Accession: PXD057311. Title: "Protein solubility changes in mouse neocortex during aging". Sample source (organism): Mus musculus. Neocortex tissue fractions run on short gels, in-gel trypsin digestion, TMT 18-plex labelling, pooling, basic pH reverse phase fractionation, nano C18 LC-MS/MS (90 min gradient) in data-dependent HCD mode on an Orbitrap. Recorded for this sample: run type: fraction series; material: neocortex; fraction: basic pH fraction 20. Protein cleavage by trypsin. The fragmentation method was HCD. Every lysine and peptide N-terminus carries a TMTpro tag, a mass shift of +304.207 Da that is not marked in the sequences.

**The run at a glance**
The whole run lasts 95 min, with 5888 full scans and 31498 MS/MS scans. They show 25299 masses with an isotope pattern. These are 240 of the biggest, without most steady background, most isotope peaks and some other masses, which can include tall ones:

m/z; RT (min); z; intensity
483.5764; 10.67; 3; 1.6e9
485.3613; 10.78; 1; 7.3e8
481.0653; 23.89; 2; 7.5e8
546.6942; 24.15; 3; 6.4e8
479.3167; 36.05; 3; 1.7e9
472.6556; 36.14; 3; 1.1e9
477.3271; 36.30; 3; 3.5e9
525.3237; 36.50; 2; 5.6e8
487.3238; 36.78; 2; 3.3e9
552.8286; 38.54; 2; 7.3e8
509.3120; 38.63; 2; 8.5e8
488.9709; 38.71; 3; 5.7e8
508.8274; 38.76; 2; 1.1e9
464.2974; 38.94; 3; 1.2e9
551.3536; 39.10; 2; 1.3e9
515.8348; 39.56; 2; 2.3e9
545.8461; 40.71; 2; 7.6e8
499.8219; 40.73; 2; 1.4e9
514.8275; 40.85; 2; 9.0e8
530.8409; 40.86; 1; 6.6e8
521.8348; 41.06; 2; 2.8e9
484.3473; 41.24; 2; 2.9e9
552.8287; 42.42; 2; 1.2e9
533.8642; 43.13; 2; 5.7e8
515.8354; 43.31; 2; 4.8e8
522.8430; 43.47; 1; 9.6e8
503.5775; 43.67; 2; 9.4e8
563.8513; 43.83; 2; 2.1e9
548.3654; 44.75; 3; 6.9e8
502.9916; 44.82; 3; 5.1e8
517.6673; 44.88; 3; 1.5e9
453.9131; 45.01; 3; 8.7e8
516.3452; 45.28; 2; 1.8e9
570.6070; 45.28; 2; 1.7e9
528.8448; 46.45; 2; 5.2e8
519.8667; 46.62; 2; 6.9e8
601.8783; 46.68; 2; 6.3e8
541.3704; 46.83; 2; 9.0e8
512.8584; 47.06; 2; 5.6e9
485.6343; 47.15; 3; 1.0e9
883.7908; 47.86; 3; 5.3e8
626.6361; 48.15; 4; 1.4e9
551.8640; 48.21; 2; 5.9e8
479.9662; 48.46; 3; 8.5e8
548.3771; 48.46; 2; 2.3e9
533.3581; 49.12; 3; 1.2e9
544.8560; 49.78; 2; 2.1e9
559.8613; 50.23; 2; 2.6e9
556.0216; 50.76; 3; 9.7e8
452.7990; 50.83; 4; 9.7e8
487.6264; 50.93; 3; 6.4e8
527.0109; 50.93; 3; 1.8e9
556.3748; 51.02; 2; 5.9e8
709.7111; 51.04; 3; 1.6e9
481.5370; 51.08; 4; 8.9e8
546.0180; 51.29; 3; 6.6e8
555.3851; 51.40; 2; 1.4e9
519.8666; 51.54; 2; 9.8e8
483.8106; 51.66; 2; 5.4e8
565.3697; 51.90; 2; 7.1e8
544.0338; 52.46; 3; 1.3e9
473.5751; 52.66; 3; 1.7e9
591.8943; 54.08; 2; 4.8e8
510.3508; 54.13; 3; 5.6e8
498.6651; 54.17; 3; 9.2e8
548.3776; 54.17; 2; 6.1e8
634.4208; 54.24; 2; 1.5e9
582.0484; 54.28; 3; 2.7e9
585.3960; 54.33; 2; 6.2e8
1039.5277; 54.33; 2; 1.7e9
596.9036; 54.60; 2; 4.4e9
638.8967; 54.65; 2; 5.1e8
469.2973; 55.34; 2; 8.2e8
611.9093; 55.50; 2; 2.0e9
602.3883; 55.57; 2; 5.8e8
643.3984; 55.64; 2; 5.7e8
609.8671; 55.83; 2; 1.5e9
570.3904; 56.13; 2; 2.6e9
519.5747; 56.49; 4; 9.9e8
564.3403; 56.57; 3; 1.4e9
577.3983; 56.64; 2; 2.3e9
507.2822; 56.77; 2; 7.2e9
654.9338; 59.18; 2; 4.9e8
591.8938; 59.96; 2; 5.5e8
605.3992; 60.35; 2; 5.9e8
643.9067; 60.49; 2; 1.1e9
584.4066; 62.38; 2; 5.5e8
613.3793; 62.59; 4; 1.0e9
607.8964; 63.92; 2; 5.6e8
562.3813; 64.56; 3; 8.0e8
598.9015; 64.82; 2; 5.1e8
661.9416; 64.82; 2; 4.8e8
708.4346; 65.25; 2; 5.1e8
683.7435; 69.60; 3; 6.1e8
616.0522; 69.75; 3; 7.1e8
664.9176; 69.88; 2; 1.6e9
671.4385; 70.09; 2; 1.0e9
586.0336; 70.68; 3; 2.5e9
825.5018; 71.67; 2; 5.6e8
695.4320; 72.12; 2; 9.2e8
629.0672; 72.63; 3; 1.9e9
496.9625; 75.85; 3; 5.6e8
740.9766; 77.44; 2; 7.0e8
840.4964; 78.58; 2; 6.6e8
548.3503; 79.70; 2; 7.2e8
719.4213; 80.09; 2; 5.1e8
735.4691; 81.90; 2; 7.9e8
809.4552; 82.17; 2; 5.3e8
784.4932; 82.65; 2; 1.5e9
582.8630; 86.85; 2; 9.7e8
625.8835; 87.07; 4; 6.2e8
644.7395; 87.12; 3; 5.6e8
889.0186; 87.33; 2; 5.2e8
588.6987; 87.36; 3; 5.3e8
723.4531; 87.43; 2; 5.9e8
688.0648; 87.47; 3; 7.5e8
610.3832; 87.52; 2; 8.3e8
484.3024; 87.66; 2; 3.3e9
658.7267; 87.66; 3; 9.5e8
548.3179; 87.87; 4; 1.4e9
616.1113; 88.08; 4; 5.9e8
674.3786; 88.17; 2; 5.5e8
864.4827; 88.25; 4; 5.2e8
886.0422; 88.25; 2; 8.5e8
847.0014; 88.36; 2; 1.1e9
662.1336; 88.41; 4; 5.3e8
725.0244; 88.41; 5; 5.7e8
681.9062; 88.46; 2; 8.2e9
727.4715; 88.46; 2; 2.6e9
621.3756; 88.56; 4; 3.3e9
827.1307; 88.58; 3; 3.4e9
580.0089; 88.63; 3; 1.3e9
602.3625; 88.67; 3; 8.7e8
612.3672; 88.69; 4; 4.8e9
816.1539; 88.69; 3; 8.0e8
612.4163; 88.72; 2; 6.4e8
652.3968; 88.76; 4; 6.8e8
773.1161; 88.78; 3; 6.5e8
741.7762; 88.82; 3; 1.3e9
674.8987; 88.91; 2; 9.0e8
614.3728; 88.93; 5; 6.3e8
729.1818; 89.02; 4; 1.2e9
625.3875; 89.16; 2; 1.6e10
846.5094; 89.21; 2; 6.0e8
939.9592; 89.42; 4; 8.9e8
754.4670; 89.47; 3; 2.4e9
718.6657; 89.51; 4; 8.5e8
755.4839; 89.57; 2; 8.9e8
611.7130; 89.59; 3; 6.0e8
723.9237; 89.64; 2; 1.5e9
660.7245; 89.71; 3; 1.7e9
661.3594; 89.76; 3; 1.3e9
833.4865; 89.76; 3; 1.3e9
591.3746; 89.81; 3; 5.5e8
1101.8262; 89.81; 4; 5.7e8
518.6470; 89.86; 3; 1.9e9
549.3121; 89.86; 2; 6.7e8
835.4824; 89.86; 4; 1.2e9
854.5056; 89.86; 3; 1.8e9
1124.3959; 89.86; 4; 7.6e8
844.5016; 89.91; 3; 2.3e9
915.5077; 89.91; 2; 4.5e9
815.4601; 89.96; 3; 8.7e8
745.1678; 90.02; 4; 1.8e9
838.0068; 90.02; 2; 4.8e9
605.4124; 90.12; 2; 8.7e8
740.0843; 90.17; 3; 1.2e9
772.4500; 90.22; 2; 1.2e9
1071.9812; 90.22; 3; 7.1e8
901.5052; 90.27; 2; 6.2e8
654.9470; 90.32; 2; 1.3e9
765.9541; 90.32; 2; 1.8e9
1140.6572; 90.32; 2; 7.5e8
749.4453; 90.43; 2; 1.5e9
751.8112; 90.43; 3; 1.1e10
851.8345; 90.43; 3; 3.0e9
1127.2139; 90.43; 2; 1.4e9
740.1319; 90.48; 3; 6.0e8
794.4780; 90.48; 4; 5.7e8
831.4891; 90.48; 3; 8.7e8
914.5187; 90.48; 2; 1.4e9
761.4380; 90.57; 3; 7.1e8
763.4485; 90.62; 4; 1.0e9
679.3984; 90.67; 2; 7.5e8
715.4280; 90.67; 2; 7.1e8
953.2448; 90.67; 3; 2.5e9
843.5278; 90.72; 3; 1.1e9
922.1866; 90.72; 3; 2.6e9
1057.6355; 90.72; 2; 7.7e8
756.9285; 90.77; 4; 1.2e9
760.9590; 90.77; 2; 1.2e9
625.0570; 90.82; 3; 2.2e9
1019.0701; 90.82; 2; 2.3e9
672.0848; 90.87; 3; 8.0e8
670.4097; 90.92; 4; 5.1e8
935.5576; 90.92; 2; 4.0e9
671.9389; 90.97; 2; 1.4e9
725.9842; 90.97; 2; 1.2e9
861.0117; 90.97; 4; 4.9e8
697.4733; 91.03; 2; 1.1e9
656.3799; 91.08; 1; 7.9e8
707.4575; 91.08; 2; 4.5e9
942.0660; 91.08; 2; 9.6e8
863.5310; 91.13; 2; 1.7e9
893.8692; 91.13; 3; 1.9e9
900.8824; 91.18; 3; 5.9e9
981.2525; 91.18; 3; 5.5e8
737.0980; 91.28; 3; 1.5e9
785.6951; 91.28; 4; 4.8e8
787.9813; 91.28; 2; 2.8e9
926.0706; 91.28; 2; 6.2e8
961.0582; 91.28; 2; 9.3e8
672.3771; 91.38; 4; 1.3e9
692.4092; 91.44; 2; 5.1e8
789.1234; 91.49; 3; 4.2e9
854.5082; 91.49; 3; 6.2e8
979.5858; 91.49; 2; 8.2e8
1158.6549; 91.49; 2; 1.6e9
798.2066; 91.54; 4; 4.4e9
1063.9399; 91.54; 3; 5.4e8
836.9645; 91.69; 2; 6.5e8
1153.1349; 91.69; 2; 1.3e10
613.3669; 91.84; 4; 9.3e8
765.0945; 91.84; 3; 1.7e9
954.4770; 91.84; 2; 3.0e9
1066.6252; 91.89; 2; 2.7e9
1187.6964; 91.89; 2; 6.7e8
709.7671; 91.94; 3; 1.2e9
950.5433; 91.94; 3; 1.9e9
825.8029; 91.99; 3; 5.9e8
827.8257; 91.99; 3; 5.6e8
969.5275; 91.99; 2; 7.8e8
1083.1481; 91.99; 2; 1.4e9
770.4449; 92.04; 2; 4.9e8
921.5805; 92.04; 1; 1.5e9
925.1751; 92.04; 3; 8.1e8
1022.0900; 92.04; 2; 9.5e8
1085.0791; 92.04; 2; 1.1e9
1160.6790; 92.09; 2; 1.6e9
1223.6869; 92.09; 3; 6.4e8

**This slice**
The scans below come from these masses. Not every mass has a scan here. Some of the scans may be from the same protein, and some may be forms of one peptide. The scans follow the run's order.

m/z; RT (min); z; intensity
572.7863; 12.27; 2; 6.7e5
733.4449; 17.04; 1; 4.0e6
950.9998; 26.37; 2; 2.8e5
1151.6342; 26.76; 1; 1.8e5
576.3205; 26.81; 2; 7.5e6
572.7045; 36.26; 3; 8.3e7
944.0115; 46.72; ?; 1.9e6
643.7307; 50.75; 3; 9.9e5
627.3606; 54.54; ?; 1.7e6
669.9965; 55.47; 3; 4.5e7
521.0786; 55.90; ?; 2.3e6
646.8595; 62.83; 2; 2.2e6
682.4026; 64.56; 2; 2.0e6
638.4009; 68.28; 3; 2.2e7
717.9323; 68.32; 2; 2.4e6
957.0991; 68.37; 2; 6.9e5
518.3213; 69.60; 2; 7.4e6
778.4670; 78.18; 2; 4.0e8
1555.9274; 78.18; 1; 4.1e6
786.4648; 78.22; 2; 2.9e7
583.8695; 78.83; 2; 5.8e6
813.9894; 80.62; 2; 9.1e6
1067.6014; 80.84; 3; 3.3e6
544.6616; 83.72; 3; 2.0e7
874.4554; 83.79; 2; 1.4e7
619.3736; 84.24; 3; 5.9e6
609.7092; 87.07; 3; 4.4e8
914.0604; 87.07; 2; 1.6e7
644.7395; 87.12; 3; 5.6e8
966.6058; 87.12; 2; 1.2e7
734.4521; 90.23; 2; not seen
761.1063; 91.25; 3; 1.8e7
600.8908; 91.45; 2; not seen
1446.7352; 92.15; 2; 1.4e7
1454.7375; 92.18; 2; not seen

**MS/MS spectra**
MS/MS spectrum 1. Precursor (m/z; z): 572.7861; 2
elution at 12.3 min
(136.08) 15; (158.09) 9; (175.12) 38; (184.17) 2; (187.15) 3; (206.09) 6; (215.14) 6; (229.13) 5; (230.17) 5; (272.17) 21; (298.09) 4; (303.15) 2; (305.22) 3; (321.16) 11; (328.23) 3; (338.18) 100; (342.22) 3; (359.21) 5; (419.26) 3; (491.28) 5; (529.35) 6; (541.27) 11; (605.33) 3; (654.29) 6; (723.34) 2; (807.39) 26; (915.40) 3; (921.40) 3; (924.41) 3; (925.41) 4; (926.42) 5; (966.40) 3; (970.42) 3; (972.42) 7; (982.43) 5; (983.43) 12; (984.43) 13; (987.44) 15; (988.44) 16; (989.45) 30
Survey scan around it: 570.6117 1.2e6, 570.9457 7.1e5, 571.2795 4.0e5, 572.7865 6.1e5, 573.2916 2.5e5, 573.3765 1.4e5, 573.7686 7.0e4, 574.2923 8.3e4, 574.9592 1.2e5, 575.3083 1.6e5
Assigned peaks:
  175.12 y1
  338.18 y2
  654.29 y5
  491.28 b2
  605.33 b3
  807.39 b5
  158.09 y1-NH3
  321.16 y2-NH3
  136.08 immonium Y
  305.22 tag ion
Possible peptides:
1) GENSDYR (confidence 0.95)
From: Palmitoyl thioesterase CPT1C (Cpt1c, Q8BGD5)

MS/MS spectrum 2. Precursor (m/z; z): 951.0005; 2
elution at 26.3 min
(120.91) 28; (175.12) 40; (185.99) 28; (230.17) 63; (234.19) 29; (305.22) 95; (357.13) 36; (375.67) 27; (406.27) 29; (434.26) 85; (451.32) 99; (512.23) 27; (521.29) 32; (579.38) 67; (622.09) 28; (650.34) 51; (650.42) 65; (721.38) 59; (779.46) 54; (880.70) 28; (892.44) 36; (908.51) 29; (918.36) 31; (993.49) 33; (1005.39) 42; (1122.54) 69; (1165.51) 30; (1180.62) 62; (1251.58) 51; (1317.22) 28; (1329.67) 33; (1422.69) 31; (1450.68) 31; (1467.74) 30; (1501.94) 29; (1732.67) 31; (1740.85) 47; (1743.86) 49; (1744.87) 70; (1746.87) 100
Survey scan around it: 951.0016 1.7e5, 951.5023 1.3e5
Assigned peaks:
  451.32 y1
  579.38 y2
  650.42 y3
  779.46 y4
  908.51 y5
  1180.62 y8
  1467.74 y11
  434.26 b1
  521.29 b2
  650.34 b3
  721.38 b4
  892.44 b6
  993.49 b7
  1122.54 b8
  1251.58 b9
  1450.68 b11
  406.27 a1
  1422.69 a11
  305.22 tag ion
Possible peptides:
1) ESEAGNTEEAQK (confidence 0.99)
From: Protein FAM114A2 (Fam114a2, Q8VE88)

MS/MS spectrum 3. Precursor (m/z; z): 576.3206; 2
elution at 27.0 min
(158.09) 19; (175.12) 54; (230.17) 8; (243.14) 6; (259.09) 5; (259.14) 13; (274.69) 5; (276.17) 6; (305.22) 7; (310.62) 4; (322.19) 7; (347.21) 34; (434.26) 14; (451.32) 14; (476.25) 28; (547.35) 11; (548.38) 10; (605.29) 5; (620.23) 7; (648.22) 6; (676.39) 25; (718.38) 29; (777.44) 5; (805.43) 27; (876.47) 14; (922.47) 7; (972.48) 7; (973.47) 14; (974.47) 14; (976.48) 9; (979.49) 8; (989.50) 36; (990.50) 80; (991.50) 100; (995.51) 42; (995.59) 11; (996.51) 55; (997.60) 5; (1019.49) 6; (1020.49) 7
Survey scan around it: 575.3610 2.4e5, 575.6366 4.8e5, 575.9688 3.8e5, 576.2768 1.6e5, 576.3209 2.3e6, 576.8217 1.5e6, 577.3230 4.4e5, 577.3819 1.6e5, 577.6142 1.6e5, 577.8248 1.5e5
Assigned peaks:
  175.12 y1
  276.17 y2
  347.21 y3
  476.25 y4
  605.29 y5
  718.38 y6
  434.26 b1
  547.35 b2
  676.39 b3
  805.43 b4
  876.47 b5
  158.09 y1-NH3
  259.14 y2-NH3
  777.44 a4
  305.22 tag ion
Possible peptides:
1) ELEEATR (confidence 0.99)
From: Protein KIBRA (Wwc1, Q5SXA9)

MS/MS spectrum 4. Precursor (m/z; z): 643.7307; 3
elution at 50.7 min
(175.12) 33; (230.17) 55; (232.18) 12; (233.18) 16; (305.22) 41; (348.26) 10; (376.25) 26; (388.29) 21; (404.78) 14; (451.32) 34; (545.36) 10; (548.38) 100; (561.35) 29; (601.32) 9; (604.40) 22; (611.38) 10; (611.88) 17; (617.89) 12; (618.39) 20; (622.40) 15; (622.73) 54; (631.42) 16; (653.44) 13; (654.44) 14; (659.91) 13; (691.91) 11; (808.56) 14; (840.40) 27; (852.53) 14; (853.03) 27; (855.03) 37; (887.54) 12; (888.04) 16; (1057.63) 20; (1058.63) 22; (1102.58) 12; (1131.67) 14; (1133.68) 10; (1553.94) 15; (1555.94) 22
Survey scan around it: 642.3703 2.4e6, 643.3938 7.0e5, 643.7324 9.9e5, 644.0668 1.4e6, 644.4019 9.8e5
Assigned peaks:
  451.32 y1
  548.38 y2
  1553.94 y8
  376.25 b1
  808.56 b2
  404.78 b2²⁺
  561.35 b5²⁺
  617.89 b6²⁺
  631.42 y3-CH4SO
  1057.63 y7-CH4SO
  348.26 a1
  622.40 precursor-CH4SO³⁺
  305.22 tag ion
  1058.63 y7-CH4SO 13C
Possible peptides:
1) AKPSELM(+15.99)PK (confidence 0.98)
From: WASH complex subunit 5 (Washc5, Q8C2E7)

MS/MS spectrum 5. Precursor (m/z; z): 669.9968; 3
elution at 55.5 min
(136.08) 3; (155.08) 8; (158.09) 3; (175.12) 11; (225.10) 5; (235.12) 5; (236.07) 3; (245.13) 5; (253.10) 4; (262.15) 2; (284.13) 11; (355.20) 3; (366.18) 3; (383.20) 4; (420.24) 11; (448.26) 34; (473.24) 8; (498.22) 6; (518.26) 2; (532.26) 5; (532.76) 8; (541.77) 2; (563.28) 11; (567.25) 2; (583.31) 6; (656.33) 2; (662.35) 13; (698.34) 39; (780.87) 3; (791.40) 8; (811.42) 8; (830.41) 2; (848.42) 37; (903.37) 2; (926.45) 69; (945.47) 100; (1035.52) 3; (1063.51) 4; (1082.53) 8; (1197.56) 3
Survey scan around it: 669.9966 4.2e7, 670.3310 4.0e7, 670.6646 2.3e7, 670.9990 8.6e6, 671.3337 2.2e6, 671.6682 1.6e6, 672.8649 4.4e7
Assigned peaks:
  175.12 y1
  262.15 y2
  448.26 y4
  563.28 y5
  662.35 y6
  791.40 y7
  848.42 y8
  945.47 y9
  473.24 y9²⁺
  1082.53 y10
  541.77 y10²⁺
  1197.56 y11
  420.24 b1
  583.31 b2
  698.34 b3
  811.42 b4
  926.45 b5
  1063.51 b6
  532.26 b6²⁺
  780.87 b11²⁺
  158.09 y1-NH3
  245.13 y2-NH3
  830.41 y8-H2O
  532.76 y10-H2O²⁺
  1035.52 a6
  155.08 int(PG)
  225.10 int(DH-CO)
  235.12 int(HP)
  253.10 int(DH)
  284.13 int(PGE)
  366.18 int(LDH)
  383.20 int(PGEV)
  498.22 int(PGEVD)
  136.08 immonium Y
Possible peptides:
1) DYDLDHPGEVDSVSR (confidence 0.99)
From: SURP and G-patch domain-containing protein 2 (Sugp2, Q8CH09)

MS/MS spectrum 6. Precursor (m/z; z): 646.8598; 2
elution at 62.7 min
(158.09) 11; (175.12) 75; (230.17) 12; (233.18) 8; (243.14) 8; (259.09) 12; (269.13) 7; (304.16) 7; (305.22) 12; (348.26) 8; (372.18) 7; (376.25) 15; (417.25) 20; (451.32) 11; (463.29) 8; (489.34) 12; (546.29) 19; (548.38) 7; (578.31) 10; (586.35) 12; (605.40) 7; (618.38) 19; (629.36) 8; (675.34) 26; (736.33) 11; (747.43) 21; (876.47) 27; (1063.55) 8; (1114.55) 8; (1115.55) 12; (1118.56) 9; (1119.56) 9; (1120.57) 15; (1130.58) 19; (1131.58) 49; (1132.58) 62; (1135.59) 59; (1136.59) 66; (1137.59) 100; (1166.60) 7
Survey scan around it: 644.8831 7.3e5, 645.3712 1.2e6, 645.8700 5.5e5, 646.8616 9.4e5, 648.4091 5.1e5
Assigned peaks:
  175.12 y1
  304.16 y2
  417.25 y3
  546.29 y4
  675.34 y5
  376.25 b1
  489.34 b2
  618.38 b3
  747.43 b4
  876.47 b5
  158.09 y1-NH3
  348.26 a1
  372.18 int(LEE)
  305.22 tag ion
Possible peptides:
1) ALEEELER (confidence 0.50)
2) ALEEEIER (confidence 0.50)
From: Gamma-tubulin complex component 6 (Tubgcp6, G5E8P0) (or a close relative)

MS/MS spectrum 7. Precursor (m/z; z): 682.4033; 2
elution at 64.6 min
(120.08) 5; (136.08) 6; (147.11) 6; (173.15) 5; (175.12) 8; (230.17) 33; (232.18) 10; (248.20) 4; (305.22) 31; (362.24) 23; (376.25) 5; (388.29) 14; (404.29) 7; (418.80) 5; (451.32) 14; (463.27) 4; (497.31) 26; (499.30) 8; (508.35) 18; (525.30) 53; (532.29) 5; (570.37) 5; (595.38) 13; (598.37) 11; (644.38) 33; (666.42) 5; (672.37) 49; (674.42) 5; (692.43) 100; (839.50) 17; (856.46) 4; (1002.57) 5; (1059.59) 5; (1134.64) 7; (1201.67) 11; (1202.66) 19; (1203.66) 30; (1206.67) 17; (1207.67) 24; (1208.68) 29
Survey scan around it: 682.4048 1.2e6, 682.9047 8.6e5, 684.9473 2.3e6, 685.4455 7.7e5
Assigned peaks:
  451.32 y1
  508.35 y2
  595.38 y3
  692.43 y4
  839.50 y5
  1002.57 y6
  362.24 b1
  525.30 b2
  672.37 b3
  856.46 b5
  674.42 y4-H2O
  497.31 a2
  644.38 a3
  120.08 immonium F
  136.08 immonium Y
  305.22 tag ion
Possible peptides:
1) GYFPSGK (confidence 0.99)
From: Transcription factor 20 (Tcf20, Q9EPQ8)

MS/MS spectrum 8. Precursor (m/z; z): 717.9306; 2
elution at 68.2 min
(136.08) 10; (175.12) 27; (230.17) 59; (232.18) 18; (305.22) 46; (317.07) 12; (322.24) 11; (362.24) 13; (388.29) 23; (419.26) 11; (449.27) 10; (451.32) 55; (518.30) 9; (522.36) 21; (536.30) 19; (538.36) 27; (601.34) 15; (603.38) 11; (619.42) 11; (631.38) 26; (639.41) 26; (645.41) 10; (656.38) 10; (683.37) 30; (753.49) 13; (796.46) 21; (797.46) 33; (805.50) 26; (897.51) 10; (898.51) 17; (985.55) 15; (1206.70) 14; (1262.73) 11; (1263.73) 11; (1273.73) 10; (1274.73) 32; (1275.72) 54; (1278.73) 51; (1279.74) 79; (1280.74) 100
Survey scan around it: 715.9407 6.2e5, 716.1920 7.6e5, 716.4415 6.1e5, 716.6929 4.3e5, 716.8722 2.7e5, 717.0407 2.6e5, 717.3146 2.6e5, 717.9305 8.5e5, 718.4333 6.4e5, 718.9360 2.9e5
Assigned peaks:
  451.32 y1
  538.36 y2
  639.41 y3
  362.24 b1
  449.27 b2
  536.30 b3
  683.37 b4
  796.46 b5
  897.51 b6
  518.30 b3-H2O
  305.22 tag ion
Possible peptides:
1) GSSFLTSK (confidence 0.99)
From: DmX-like protein 1 (Dmxl1, Q6PNC0)

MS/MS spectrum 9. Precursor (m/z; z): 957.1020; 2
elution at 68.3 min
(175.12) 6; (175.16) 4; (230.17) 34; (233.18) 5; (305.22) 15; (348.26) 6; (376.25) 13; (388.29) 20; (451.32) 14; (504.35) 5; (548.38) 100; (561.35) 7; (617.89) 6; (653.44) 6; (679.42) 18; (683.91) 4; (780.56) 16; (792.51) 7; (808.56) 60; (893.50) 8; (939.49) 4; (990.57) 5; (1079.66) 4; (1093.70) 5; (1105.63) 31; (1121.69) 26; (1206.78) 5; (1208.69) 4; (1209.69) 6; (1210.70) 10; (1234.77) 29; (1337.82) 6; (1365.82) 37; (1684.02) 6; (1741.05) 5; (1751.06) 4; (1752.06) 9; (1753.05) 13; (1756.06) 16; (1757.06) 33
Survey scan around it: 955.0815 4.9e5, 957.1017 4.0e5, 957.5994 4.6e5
Compared with scan 4, this peptide measures about 15.98 Da lighter. Recurring here: that scan's b1, b2, b5²⁺, b6²⁺, y1 and y2.
Assigned peaks:
  451.32 y1
  548.38 y2
  679.42 y3
  792.51 y4
  1105.63 y7
  376.25 b1
  808.56 b2
  1121.69 b5
  561.35 b5²⁺
  1234.77 b6
  617.89 b6²⁺
  1365.82 b7
  990.57 y6-H2O
  348.26 a1
  780.56 a2
  1093.70 a5
  1206.78 a6
  1337.82 a7
  305.22 tag ion
Possible peptides:
1) AKPSELMPK (confidence 0.98)
From: WASH complex subunit 5 (Washc5, Q8C2E7)

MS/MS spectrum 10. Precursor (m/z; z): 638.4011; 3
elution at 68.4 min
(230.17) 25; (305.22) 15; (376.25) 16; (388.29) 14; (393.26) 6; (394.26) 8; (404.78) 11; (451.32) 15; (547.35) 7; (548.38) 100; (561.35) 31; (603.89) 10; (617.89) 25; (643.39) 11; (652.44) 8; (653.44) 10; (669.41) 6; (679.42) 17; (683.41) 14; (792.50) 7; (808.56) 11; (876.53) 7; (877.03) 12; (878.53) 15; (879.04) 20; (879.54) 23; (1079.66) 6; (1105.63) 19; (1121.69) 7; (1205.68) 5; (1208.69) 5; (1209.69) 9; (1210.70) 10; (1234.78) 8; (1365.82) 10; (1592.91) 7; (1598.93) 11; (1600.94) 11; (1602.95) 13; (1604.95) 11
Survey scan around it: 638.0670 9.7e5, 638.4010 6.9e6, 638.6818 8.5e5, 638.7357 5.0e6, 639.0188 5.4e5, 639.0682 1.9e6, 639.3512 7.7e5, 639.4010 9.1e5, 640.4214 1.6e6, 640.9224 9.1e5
Same neutral mass as scan 9, in a different charge state and at about the same time. The peaks in common include scan 9's b6, b6²⁺, b7, y1, y2, y3, y4 and y7.
Assigned peaks:
  451.32 y1
  548.38 y2
  679.42 y3
  792.50 y4
  1105.63 y7
  376.25 b1
  808.56 b2
  404.78 b2²⁺
  1121.69 b5
  561.35 b5²⁺
  1234.78 b6
  617.89 b6²⁺
  1365.82 b7
  683.41 b7²⁺
  305.22 tag ion
Possible peptides:
1) AKPSELMPK (confidence 0.99)
From: WASH complex subunit 5 (Washc5, Q8C2E7)

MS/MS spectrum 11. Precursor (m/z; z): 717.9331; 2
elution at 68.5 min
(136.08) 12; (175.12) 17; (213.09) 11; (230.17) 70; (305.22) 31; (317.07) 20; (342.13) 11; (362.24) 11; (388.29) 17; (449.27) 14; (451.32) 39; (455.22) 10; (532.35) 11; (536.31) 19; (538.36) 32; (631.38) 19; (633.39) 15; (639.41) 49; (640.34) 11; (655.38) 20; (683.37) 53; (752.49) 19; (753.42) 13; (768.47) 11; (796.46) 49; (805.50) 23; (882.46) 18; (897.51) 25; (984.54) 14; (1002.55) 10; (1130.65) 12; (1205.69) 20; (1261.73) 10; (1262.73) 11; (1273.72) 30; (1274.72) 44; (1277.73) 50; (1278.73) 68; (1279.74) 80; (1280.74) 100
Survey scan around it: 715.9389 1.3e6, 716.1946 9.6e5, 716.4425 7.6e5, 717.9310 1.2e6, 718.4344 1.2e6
Same precursor as scan 8 and at about the same time. Recurring here: that scan's b2, b3, b4, b5, b6, y1, y2 and y3.
Assigned peaks:
  451.32 y1
  538.36 y2
  639.41 y3
  752.49 y4
  362.24 b1
  449.27 b2
  536.31 b3
  683.37 b4
  796.46 b5
  897.51 b6
  984.54 b7
  655.38 a4
  768.47 a5
  305.22 tag ion
Possible peptides:
1) GSSFLTSK (confidence 0.99)
From: DmX-like protein 1 (Dmxl1, Q6PNC0)

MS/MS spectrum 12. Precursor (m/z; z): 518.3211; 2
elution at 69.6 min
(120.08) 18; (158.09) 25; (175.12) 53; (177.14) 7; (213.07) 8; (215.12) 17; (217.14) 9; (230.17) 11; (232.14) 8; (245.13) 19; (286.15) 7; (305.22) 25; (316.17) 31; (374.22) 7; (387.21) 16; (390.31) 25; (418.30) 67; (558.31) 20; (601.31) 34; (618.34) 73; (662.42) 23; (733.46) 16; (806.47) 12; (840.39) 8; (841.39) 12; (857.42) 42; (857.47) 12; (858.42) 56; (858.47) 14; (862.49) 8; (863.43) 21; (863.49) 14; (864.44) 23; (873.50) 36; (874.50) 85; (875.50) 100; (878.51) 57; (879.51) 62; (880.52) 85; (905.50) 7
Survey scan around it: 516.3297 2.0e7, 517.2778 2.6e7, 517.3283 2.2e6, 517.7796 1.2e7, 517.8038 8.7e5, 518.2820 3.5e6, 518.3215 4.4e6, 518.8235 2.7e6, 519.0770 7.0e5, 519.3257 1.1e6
Assigned peaks:
  175.12 y1
  232.14 y2
  374.22 y4
  618.34 y6
  418.30 b1
  662.42 b3
  733.46 b4
  158.09 y1-NH3
  215.12 y2-NH3
  286.15 y3-NH3
  601.31 y6-NH3
  390.31 a1
  316.17 int(PFA)
  387.21 int(PFAA)
  120.08 immonium F
  305.22 tag ion
Possible peptides:
1) LPFAAGR (confidence 0.99)
From: Potassium channel subfamily T member 1 (Kcnt1, Q6ZPR4) (or a close relative)

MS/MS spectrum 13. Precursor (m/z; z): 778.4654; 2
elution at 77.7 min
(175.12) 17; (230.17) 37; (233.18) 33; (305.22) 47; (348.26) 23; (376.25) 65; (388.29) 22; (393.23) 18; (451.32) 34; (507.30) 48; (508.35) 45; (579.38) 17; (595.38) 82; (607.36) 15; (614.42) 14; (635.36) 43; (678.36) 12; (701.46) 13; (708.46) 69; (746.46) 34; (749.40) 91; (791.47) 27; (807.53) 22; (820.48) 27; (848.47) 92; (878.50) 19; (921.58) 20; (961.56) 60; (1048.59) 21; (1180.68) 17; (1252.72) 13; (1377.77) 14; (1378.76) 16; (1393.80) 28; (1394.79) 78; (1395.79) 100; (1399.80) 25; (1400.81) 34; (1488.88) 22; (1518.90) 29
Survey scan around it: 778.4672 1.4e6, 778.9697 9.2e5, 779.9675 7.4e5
Assigned peaks:
  451.32 y1
  508.35 y2
  595.38 y3
  708.46 y4
  807.53 y5
  921.58 y6
  1180.68 y8
  376.25 b1
  507.30 b2
  635.36 b3
  749.40 b4
  848.47 b5
  961.56 b6
  1048.59 b7
  348.26 a1
  607.36 a3
  820.48 a5
  305.22 tag ion
Possible peptides:
1) AMQNVLSGK (confidence 0.99)
From: NADH dehydrogenase [ubiquinone] 1 alpha subcomplex subunit 2 (Ndufa2, Q9CQ75)

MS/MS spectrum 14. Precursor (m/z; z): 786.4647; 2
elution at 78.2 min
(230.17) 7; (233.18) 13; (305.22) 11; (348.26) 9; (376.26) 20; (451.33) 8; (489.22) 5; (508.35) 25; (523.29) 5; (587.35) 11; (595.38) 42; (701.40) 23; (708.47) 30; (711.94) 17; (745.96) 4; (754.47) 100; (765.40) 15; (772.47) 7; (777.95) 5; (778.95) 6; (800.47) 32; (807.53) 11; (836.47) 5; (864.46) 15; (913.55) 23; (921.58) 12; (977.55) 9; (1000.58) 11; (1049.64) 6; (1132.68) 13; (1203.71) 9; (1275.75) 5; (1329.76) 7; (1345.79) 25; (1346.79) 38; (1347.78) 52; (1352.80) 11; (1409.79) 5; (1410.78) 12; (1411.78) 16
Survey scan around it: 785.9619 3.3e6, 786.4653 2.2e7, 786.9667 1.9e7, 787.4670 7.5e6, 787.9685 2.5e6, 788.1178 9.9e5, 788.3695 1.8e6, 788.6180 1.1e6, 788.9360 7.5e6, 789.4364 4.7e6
Compared with scan 13, this peptide measures about 16.00 Da heavier. Recurring here: scan 13's b1, y1, y2, y3, y4, y5 and y6. Shifted by that mass: that scan's b2 to 523.29, b4 to 765.40, b5 to 864.46, b6 to 977.55.
Assigned peaks:
  451.33 y1
  508.35 y2
  595.38 y3
  708.47 y4
  807.53 y5
  921.58 y6
  1049.64 y7
  376.26 b1
  523.29 b2
  765.40 b4
  864.46 b5
  977.55 b6
  1132.68 y8-CH4SO
  587.35 b3-CH4SO
  701.40 b4-CH4SO
  800.47 b5-CH4SO
  913.55 b6-CH4SO
  1000.58 b7-CH4SO
  348.26 a1
  836.47 a5
  754.47 precursor-CH4SO²⁺
  777.95 precursor-NH3²⁺
  489.22 int(M(+15.99)QNV)
  305.22 tag ion
Possible peptides:
1) AM(+15.99)QNVLSGK (confidence 0.99)
From: NADH dehydrogenase [ubiquinone] 1 alpha subcomplex subunit 2 (Ndufa2, Q9CQ75)

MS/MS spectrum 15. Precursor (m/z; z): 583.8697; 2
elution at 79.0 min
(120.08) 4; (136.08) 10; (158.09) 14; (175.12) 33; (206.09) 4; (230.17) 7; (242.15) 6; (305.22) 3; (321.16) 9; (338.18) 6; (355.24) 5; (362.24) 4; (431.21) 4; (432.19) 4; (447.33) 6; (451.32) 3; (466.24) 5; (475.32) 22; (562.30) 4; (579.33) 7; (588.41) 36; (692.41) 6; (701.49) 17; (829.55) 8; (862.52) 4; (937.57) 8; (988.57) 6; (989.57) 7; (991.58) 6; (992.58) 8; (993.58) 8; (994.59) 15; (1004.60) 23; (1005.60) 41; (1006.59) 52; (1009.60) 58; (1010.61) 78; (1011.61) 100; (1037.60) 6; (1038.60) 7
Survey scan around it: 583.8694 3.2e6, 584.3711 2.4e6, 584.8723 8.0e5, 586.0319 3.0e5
Assigned peaks:
  175.12 y1
  338.18 y2
  466.24 y3
  579.33 y4
  692.41 y5
  362.24 b1
  475.32 b2
  588.41 b3
  701.49 b4
  829.55 b5
  158.09 y1-NH3
  321.16 y2-NH3
  562.30 y4-NH3
  447.33 a2
  355.24 int(LLQ)
  136.08 immonium Y
  305.22 tag ion
Possible peptides:
1) GILLQYR (confidence 0.99)
From: Rho guanine nucleotide exchange factor 10-like protein (Arhgef10l, A2AWP8)

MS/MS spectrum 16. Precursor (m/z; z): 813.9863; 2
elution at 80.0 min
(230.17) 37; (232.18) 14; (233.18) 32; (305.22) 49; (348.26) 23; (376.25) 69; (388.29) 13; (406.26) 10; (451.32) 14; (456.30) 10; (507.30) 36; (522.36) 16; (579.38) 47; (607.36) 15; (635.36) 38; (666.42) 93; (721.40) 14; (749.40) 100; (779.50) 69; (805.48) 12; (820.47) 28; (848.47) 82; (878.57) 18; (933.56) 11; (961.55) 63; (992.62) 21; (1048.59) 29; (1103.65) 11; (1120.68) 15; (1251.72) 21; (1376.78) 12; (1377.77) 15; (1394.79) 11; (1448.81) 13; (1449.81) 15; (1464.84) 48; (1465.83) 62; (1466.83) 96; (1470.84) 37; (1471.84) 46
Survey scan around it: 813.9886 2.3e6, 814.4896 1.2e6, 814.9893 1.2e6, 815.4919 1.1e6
Compared with scan 13, the neutral mass is about 71.04 Da heavier. Shared peaks include scan 13's b1, b2, b3, b4, b5, b6 and b7. Shifted by that mass: that scan's y1 to 522.36 (y2 here), y2 to 579.38 (y3 here), y3 to 666.42 (y4 here), y4 to 779.50 (y5 here), y5 to 878.57 (y6 here).
Assigned peaks:
  522.36 y2
  579.38 y3
  666.42 y4
  779.50 y5
  878.57 y6
  992.62 y7
  1120.68 y8
  1251.72 y9
  376.25 b1
  507.30 b2
  635.36 b3
  749.40 b4
  848.47 b5
  961.55 b6
  1048.59 b7
  1103.65 y8-NH3
  348.26 a1
  607.36 a3
  721.40 a4
  820.47 a5
  933.56 a6
  805.48 precursor-NH3²⁺
  305.22 tag ion
Possible peptides:
1) AMQNVLSGKA (confidence 0.99)
From: NADH dehydrogenase [ubiquinone] 1 alpha subcomplex subunit 2 (Ndufa2, Q9CQ75)

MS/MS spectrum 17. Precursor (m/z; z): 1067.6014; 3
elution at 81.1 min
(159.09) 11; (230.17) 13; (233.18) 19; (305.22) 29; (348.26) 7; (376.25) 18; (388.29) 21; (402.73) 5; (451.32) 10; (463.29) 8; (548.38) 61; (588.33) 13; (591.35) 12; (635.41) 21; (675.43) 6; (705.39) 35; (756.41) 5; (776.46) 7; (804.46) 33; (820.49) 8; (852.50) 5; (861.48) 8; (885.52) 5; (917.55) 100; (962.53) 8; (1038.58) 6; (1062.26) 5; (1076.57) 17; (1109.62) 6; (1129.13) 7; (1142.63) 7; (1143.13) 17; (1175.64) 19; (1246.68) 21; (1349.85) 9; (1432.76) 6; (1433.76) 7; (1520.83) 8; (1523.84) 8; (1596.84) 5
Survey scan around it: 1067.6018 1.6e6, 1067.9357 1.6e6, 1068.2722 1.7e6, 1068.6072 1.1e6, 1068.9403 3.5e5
Assigned peaks:
  451.32 y1
  548.38 y2
  635.41 y3
  820.49 y5
  917.55 y6
  1349.85 y7
  675.43 y7²⁺
  376.25 b1
  463.29 b2
  591.35 b3
  705.39 b4
  804.46 b5
  861.48 b6
  962.53 b7
  1076.57 b8
  1175.64 b9
  1246.68 b10
  1432.76 b11
  1142.63 b15²⁺
  348.26 a1
  776.46 a5
  852.50 int(YQQK)
  159.09 immonium W
  305.22 tag ion
  1143.13 b15²⁺ 13C
  1433.76 b11 13C
Possible peptides:
1) ASQNVGTNVAWYQQKPGQSPK (confidence 0.99)
From: Immunoglobulin kappa variable 6-15 (Igkv6-15, A0A140T8M5)

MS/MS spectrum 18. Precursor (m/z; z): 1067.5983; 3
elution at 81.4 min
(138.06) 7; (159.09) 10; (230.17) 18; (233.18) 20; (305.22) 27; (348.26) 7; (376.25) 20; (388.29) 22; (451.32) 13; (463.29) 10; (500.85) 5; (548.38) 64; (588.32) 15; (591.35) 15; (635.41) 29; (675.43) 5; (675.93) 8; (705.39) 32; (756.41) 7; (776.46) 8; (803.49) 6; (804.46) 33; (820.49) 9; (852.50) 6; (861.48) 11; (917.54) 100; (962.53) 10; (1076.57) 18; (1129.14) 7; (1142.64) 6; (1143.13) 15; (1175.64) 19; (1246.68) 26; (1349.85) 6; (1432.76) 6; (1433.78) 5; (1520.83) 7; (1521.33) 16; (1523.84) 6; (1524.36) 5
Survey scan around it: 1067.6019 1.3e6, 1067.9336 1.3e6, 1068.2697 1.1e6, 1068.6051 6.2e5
Same precursor as scan 17 and at about the same time. The peaks in common include scan 17's b11, y1, y2, y3, y5, y6, y7 and y7²⁺.
Assigned peaks:
  451.32 y1
  548.38 y2
  635.41 y3
  820.49 y5
  917.54 y6
  1349.85 y7
  675.43 y7²⁺
  803.49 y9²⁺
  376.25 b1
  463.29 b2
  591.35 b3
  705.39 b4
  804.46 b5
  861.48 b6
  962.53 b7
  1076.57 b8
  1175.64 b9
  1246.68 b10
  1432.76 b11
  348.26 a1
  776.46 a5
  852.50 int(YQQK)
  159.09 immonium W
  305.22 tag ion
  675.93 y7²⁺ 13C
Possible peptides:
1) ASQNVGTNVAWYQQKPGQSPK (confidence 0.99)
From: Immunoglobulin kappa variable 6-15 (Igkv6-15, A0A140T8M5)

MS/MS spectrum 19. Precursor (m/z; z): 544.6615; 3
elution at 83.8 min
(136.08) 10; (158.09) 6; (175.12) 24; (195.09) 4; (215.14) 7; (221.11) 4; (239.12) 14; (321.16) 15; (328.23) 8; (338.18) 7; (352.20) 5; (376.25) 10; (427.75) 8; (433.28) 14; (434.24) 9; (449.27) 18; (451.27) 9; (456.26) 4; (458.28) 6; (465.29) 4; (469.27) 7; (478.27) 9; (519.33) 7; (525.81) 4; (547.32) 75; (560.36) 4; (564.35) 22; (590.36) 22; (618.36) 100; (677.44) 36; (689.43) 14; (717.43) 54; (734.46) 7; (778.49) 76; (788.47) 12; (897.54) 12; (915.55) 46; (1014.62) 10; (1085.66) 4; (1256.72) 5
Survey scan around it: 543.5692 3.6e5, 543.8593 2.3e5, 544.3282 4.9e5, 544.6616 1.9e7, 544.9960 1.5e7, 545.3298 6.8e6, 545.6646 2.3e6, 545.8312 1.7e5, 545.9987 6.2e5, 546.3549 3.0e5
Assigned peaks:
  175.12 y1
  338.18 y2
  451.27 y3
  564.35 y4
  677.44 y5
  778.49 y6
  915.55 y7
  458.28 y7²⁺
  1014.62 y8
  1085.66 y9
  1256.72 y11
  376.25 b1
  433.28 b2
  547.32 b3
  618.36 b4
  717.43 b5
  427.75 b6²⁺
  478.27 b7²⁺
  158.09 y1-NH3
  321.16 y2-NH3
  434.24 y3-NH3
  897.54 y7-H2O
  449.27 y7-H2O²⁺
  469.27 b7-H2O²⁺
  525.81 b8-H2O²⁺
  519.33 a3
  590.36 a4
  689.43 a5
  215.14 int(TL)
  221.11 int(HT-H2O)
  239.12 int(HT)
  328.23 int(TLL)
  352.20 int(HTL)
  465.29 int(HTLL)
  136.08 immonium Y
Possible peptides:
1) AGNAVHTLLLYR (confidence 0.99)
From: Palmitoyl thioesterase CPT1C (Cpt1c, Q8BGD5)

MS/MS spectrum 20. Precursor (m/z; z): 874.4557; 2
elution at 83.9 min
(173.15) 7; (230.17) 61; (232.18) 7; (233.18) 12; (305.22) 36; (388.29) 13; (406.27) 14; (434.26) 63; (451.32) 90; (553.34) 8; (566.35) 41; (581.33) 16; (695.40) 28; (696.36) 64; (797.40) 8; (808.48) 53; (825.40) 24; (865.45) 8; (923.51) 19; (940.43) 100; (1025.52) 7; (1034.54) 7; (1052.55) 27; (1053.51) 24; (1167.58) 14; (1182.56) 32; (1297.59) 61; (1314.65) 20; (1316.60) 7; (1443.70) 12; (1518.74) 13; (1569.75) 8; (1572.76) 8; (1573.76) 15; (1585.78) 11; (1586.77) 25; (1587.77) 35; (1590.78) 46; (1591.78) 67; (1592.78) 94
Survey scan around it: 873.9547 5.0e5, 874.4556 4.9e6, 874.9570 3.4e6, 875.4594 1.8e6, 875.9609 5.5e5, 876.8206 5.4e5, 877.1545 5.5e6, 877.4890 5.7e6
Assigned peaks:
  451.32 y1
  566.35 y2
  695.40 y3
  808.48 y4
  923.51 y5
  1052.55 y6
  1167.58 y7
  1314.65 y8
  434.26 b1
  581.33 b2
  696.36 b3
  825.40 b4
  940.43 b5
  1053.51 b6
  1182.56 b7
  1297.59 b8
  1034.54 y6-H2O
  406.27 a1
  553.34 a2
  797.40 a4
  1025.52 a6
  865.45 precursor-H2O²⁺
  305.22 tag ion
Possible peptides:
1) EFDEDLEDK (confidence 0.99)
From: Neuronal-specific septin-3 (Septin3, Q9Z1S5)

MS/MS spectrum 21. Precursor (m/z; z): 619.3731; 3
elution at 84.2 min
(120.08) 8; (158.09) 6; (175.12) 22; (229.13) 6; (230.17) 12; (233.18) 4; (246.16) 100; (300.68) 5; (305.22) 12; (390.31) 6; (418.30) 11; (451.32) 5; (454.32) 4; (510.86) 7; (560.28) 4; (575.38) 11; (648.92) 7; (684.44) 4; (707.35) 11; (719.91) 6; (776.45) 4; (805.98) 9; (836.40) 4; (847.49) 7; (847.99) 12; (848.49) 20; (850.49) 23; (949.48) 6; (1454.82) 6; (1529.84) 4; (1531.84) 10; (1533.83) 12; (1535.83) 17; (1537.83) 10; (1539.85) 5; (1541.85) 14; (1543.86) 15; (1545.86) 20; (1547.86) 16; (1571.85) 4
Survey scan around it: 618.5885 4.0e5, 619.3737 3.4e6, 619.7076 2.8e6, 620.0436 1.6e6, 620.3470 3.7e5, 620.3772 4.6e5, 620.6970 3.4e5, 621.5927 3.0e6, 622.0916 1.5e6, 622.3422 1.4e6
Assigned peaks:
  175.12 y1
  246.16 y2
  560.28 y5
  707.35 y6
  836.40 y7
  949.48 y8
  719.91 y10²⁺
  418.30 b1
  454.32 b3²⁺
  510.86 b4²⁺
  575.38 b5²⁺
  648.92 b6²⁺
  684.44 b7²⁺
  805.98 b9²⁺
  158.09 y1-NH3
  229.13 y2-NH3
  390.31 a1
  120.08 immonium F
  305.22 tag ion
Possible peptides:
1) LGKLEFAQDAR (confidence 0.99)
From: [F-actin]-monooxygenase MICAL1 (Mical1, Q8VDP3)

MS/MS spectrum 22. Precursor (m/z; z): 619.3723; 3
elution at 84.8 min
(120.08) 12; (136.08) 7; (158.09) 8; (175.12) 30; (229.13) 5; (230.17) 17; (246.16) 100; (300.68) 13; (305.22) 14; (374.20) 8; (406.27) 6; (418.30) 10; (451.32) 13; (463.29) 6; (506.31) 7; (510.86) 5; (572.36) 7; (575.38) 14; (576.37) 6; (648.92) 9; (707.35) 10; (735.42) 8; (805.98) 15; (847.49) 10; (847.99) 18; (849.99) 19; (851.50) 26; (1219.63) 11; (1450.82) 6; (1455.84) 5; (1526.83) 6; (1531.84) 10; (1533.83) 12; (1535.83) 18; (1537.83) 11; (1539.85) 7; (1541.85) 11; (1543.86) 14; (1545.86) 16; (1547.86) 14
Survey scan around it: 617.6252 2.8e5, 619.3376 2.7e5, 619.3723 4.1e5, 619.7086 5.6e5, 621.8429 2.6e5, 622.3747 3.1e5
The same precursor as scan 21. Shared peaks include scan 21's b1, b4²⁺, b5²⁺, b6²⁺, b9²⁺, y1, y2 and y6.
Assigned peaks:
  175.12 y1
  246.16 y2
  707.35 y6
  418.30 b1
  510.86 b4²⁺
  575.38 b5²⁺
  648.92 b6²⁺
  805.98 b9²⁺
  158.09 y1-NH3
  229.13 y2-NH3
  120.08 immonium F
  305.22 tag ion
Possible peptides:
1) LGKLEFAQDAR (confidence 0.99)
From: [F-actin]-monooxygenase MICAL1 (Mical1, Q8VDP3)

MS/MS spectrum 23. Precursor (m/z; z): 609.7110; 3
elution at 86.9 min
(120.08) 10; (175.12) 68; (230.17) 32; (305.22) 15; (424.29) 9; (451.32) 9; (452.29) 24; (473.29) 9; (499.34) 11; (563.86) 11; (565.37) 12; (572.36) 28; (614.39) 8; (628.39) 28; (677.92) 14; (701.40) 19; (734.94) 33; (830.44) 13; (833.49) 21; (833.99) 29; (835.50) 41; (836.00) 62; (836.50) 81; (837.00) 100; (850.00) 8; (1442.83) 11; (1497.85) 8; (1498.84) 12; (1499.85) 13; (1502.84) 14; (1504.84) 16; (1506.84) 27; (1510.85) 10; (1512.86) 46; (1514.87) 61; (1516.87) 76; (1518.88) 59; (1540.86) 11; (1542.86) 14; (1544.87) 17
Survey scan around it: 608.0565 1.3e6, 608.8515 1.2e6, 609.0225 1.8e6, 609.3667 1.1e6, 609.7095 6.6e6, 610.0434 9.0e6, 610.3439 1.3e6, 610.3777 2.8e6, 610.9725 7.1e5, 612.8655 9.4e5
Assigned peaks:
  175.12 y1
  473.29 y4
  572.36 y5
  701.40 y6
  830.44 y7
  452.29 b1
  565.37 b2
  499.34 b3²⁺
  563.86 b4²⁺
  628.39 b5²⁺
  677.92 b6²⁺
  734.94 b7²⁺
  424.29 a1
  120.08 immonium F
  305.22 tag ion
Possible peptides:
1) FLKEEVNIAR (confidence 0.99)
From: Neuronal-specific septin-3 (Septin3, Q9Z1S5)

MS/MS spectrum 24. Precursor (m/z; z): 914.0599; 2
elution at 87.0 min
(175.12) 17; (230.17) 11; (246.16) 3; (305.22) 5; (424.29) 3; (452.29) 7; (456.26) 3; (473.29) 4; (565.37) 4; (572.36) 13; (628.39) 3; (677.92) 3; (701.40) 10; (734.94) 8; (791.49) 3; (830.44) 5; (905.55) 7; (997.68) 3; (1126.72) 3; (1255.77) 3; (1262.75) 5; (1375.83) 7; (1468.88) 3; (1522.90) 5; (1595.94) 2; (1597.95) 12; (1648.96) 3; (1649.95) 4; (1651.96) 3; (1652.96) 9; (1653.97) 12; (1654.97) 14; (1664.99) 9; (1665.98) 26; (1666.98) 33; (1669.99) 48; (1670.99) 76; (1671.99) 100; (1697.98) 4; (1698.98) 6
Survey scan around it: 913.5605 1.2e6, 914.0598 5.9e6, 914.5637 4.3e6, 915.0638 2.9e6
The same neutral mass as scan 23, at another charge and at about the same time. The peaks in common include scan 23's b5²⁺, b6²⁺, b7²⁺, y1, y4, y5, y6 and y7.
Assigned peaks:
  175.12 y1
  246.16 y2
  473.29 y4
  572.36 y5
  701.40 y6
  830.44 y7
  1262.75 y8
  1375.83 y9
  452.29 b1
  565.37 b2
  997.68 b3
  1126.72 b4
  1255.77 b5
  628.39 b5²⁺
  677.92 b6²⁺
  1468.88 b7
  734.94 b7²⁺
  791.49 b8²⁺
  456.26 y4-NH3
  424.29 a1
  905.55 precursor-NH3²⁺
  305.22 tag ion
Possible peptides:
1) FLKEEVNIAR (confidence 0.99)
From: Neuronal-specific septin-3 (Septin3, Q9Z1S5)

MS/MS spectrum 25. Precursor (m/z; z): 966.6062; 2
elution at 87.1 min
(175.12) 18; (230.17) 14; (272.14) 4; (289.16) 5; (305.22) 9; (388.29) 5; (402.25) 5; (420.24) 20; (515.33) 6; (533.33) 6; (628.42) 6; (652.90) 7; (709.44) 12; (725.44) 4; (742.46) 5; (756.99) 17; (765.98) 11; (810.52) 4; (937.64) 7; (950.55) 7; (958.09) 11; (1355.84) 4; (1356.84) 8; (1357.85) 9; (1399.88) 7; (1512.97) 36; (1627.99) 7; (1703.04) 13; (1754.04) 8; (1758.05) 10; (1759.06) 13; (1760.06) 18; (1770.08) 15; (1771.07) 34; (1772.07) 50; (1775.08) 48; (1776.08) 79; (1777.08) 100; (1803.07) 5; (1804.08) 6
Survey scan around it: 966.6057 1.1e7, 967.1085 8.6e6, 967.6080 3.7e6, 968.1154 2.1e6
Assigned peaks:
  175.12 y1
  289.16 y2
  402.25 y3
  515.33 y4
  628.42 y5
  742.46 y6
  1399.88 y9
  1512.97 y10
  756.99 y10²⁺
  420.24 b1
  533.33 b2
  652.90 b6²⁺
  709.44 b7²⁺
  765.98 b8²⁺
  272.14 y2-NH3
  725.44 y6-NH3
  950.55 y8-NH3
  937.64 a3
  958.09 precursor-NH3²⁺
  305.22 tag ion
Possible peptides:
1) DLKPQNLLINR (confidence 0.99)
From: Cyclin-dependent kinase 5 (Cdk5, P49615)

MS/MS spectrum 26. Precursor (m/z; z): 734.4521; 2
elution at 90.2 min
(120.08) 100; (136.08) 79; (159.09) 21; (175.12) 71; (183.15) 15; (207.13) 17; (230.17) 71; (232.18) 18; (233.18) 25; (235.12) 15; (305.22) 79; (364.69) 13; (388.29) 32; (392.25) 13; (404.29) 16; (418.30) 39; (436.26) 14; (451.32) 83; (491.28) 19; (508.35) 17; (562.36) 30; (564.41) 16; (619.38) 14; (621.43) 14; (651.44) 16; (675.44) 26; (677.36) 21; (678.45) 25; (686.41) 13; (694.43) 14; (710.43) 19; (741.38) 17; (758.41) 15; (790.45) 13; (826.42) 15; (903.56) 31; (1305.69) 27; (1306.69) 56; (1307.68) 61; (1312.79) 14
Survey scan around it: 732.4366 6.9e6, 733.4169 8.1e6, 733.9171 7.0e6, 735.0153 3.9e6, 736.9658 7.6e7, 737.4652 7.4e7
Assigned peaks:
  451.32 y1
  564.41 y2
  621.43 y3
  678.45 y4
  491.28 b2
  677.36 b3
  790.45 b4
  159.09 immonium W
  305.22 tag ion
Possible peptides:
1) GEWLGGLK (confidence 0.99)
From: Junctophilin-4 (Jph4, Q80WT0)

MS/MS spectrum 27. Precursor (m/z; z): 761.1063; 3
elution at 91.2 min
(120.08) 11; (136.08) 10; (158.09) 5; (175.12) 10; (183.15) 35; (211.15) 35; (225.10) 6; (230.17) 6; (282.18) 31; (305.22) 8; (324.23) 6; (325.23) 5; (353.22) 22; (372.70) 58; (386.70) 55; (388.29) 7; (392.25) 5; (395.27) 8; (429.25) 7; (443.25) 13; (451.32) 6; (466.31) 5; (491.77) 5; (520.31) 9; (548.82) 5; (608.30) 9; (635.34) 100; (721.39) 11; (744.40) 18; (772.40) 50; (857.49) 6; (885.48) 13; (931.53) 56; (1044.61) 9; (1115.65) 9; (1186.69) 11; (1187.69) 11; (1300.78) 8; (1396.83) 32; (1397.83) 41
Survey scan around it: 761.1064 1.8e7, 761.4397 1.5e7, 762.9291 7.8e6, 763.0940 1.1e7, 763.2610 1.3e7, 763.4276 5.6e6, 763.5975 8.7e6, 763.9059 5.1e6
Assigned peaks:
  175.12 y1
  608.30 y6
  721.39 y7
  931.53 y9
  1044.61 y10
  1115.65 y11
  1186.69 y12
  1396.83 y14
  392.25 b1
  520.31 b2
  635.34 b3
  772.40 b4
  386.70 b4²⁺
  885.48 b5
  443.25 b5²⁺
  491.77 b6²⁺
  158.09 y1-NH3
  744.40 a4
  857.49 a5
  183.15 int(IP-CO)
  211.15 int(IP)
  282.18 int(PLA)
  324.23 int(IPL)
  353.22 int(PLAA)
  395.27 int(IPLA)
  466.31 int(PLAAL)
  305.22 tag ion
  1187.69 y12 13C
  1397.83 y14 13C
Possible peptides:
1) SQDHIPLAALPLLATSSSR (confidence 0.99)
From: Membrane-associated phosphatidylinositol transfer protein 1 (Pitpnm1, O35954)

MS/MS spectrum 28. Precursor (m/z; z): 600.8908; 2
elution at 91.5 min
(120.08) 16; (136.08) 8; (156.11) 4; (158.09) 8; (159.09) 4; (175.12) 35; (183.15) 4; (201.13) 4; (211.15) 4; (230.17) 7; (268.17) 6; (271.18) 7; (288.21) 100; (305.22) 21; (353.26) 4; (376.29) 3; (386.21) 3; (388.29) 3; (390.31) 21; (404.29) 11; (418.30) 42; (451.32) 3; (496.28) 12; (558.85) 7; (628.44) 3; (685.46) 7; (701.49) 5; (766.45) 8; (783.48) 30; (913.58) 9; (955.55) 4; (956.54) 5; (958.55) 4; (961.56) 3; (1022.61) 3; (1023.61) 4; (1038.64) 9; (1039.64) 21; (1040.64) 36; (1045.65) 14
Assigned peaks:
  175.12 y1
  288.21 y2
  783.48 y7
  418.30 b1
  628.44 b3
  685.46 b4
  913.58 b6
  158.09 y1-NH3
  271.18 y2-NH3
  386.21 y3-NH3
  766.45 y7-NH3
  390.31 a1
  183.15 int(PL-CO)
  211.15 int(PL)
  268.17 int(PLG)
  496.28 int(PLGLD)
  305.22 tag ion
Possible peptides:
1) IPLGLDLR (confidence 0.95)
From: SURP and G-patch domain-containing protein 2 (Sugp2, Q8CH09)

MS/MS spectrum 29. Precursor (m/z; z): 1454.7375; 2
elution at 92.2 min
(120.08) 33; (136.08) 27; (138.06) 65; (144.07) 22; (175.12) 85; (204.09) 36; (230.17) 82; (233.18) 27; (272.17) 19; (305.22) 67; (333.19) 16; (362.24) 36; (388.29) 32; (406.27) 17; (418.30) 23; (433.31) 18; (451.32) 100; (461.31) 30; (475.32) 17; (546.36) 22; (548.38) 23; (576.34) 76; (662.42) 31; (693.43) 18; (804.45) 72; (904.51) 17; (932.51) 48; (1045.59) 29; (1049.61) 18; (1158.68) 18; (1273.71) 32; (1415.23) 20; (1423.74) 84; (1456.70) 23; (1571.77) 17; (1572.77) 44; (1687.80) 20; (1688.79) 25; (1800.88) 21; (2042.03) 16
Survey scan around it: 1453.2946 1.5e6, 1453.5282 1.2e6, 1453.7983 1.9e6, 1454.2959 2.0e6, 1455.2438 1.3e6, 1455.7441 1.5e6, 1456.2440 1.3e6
Assigned peaks:
  175.12 y1
  333.19 y3
  362.24 b1
  461.31 b2
  576.34 b3
  804.45 b5
  932.51 b6
  1045.59 b7
  1158.68 b8
  1273.71 b9
  1571.77 y13-CH4SO
  433.31 a2
  904.51 a6
  136.08 immonium Y
  305.22 tag ion
Possible peptides:
1) GVDLDQLLDM(+15.99)SYEQLMQLYSAR (confidence 0.60)
2) GVDLDQLLDMSYEQLM(+15.99)QLYSAR (confidence 0.30)
From: Small ribosomal subunit protein uS19 (Rps15, P62843)

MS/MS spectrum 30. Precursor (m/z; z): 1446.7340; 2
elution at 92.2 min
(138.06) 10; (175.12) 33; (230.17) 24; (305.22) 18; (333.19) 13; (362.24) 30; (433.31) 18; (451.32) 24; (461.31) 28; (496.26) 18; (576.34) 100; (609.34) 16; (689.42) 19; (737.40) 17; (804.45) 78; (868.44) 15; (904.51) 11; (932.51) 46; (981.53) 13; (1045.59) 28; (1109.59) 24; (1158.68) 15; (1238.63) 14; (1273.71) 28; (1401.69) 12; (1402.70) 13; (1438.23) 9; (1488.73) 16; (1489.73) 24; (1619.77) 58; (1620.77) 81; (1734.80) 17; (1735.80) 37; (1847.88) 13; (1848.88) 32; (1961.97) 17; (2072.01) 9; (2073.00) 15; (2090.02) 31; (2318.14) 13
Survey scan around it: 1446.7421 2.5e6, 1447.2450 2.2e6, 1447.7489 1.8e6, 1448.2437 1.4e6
Assigned peaks:
  175.12 y1
  333.19 y3
  496.26 y4
  609.34 y5
  737.40 y6
  868.44 y7
  981.53 y8
  1109.59 y9
  1238.63 y10
  1401.69 y11
  1488.73 y12
  1619.77 y13
  1734.80 y14
  1847.88 y15
  362.24 b1
  461.31 b2
  576.34 b3
  689.42 b4
  804.45 b5
  932.51 b6
  1045.59 b7
  1158.68 b8
  1273.71 b9
  2072.01 y17-NH3
  433.31 a2
  904.51 a6
  1438.23 precursor-NH3²⁺
  305.22 tag ion
  1402.70 y11 13C
  1489.73 y12 13C
  1620.77 y13 13C
  2073.00 y17-NH3 13C
Possible peptides:
1) GVDLDQLLDMSYEQLMQLYSAR (confidence 0.99)
From: Small ribosomal subunit protein uS19 (Rps15, P62843)

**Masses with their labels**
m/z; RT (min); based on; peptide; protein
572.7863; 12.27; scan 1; GENSDYR; Cpt1c
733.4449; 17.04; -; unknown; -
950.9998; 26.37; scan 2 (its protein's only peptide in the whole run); ESEAGNTEEAQK; Fam114a2 (rests on one peptide)
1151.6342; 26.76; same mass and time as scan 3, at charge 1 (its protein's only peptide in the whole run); ELEEATR; Wwc1 (rests on one peptide)
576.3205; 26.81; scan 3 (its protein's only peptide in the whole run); ELEEATR; Wwc1 (rests on one peptide)
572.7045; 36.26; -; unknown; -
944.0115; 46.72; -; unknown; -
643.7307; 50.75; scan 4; AKPSELM(+15.99)PK; Washc5
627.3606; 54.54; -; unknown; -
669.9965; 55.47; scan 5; DYDLDHPGEVDSVSR; Sugp2
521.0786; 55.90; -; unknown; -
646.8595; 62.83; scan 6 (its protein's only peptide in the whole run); ALEEELER (I or L uncertain); Tubgcp6 (or a close relative) (rests on one peptide)
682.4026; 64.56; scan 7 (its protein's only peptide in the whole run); GYFPSGK; Tcf20 (rests on one peptide)
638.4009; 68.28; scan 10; AKPSELMPK; Washc5
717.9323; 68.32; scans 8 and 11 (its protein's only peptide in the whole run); GSSFLTSK; Dmxl1 (rests on one peptide)
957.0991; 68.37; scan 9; AKPSELMPK; Washc5
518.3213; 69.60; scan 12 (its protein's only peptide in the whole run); LPFAAGR; Kcnt1 (or a close relative) (rests on one peptide)
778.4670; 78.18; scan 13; AMQNVLSGK; Ndufa2
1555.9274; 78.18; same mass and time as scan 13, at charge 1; AMQNVLSGK; Ndufa2
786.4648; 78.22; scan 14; AM(+15.99)QNVLSGK; Ndufa2
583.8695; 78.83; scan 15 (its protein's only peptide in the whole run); GILLQYR; Arhgef10l (rests on one peptide)
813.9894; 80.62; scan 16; AMQNVLSGKA; Ndufa2
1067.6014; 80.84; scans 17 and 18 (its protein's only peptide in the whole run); ASQNVGTNVAWYQQKPGQSPK; Igkv6-15 (rests on one peptide)
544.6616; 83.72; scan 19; AGNAVHTLLLYR; Cpt1c
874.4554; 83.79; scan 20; EFDEDLEDK; Septin3
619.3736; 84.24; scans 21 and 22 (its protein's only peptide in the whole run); LGKLEFAQDAR; Mical1 (rests on one peptide)
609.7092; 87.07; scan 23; FLKEEVNIAR; Septin3
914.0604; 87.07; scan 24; FLKEEVNIAR; Septin3
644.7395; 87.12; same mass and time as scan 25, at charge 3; DLKPQNLLINR; Cdk5
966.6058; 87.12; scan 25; DLKPQNLLINR; Cdk5
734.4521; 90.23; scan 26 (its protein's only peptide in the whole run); GEWLGGLK; Jph4 (rests on one peptide)
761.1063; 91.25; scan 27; SQDHIPLAALPLLATSSSR; Pitpnm1
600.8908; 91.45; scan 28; IPLGLDLR; Sugp2
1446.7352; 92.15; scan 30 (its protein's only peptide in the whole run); GVDLDQLLDMSYEQLMQLYSAR; Rps15 (rests on one peptide)
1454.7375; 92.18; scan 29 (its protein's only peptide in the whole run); GVDLDQLLDM(+15.99)SYEQLMQLYSAR (site uncertain); Rps15 (rests on one peptide)

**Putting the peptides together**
- Scans 1 and 19: 2 peptides of Palmitoyl thioesterase CPT1C (Cpt1c, Q8BGD5). These scans cover residues 271-282 and 772-778 of its 798 residues.
- Scans 5 and 28: 2 peptides of SURP and G-patch domain-containing protein 2 (Sugp2, Q8CH09). These scans cover residues 181-195 and 288-295 of its 1067 residues.
- Scans 13, 14 and 16: 2 peptides of NADH dehydrogenase [ubiquinone] 1 alpha subcomplex subunit 2 (Ndufa2, Q9CQ75). These scans cover residues 90-99 of its 99 residues.
- Scans 20, 23 and 24: 2 peptides of Neuronal-specific septin-3 (Septin3, Q9Z1S5). These scans cover residues 153-162 and 240-248 of its 350 residues.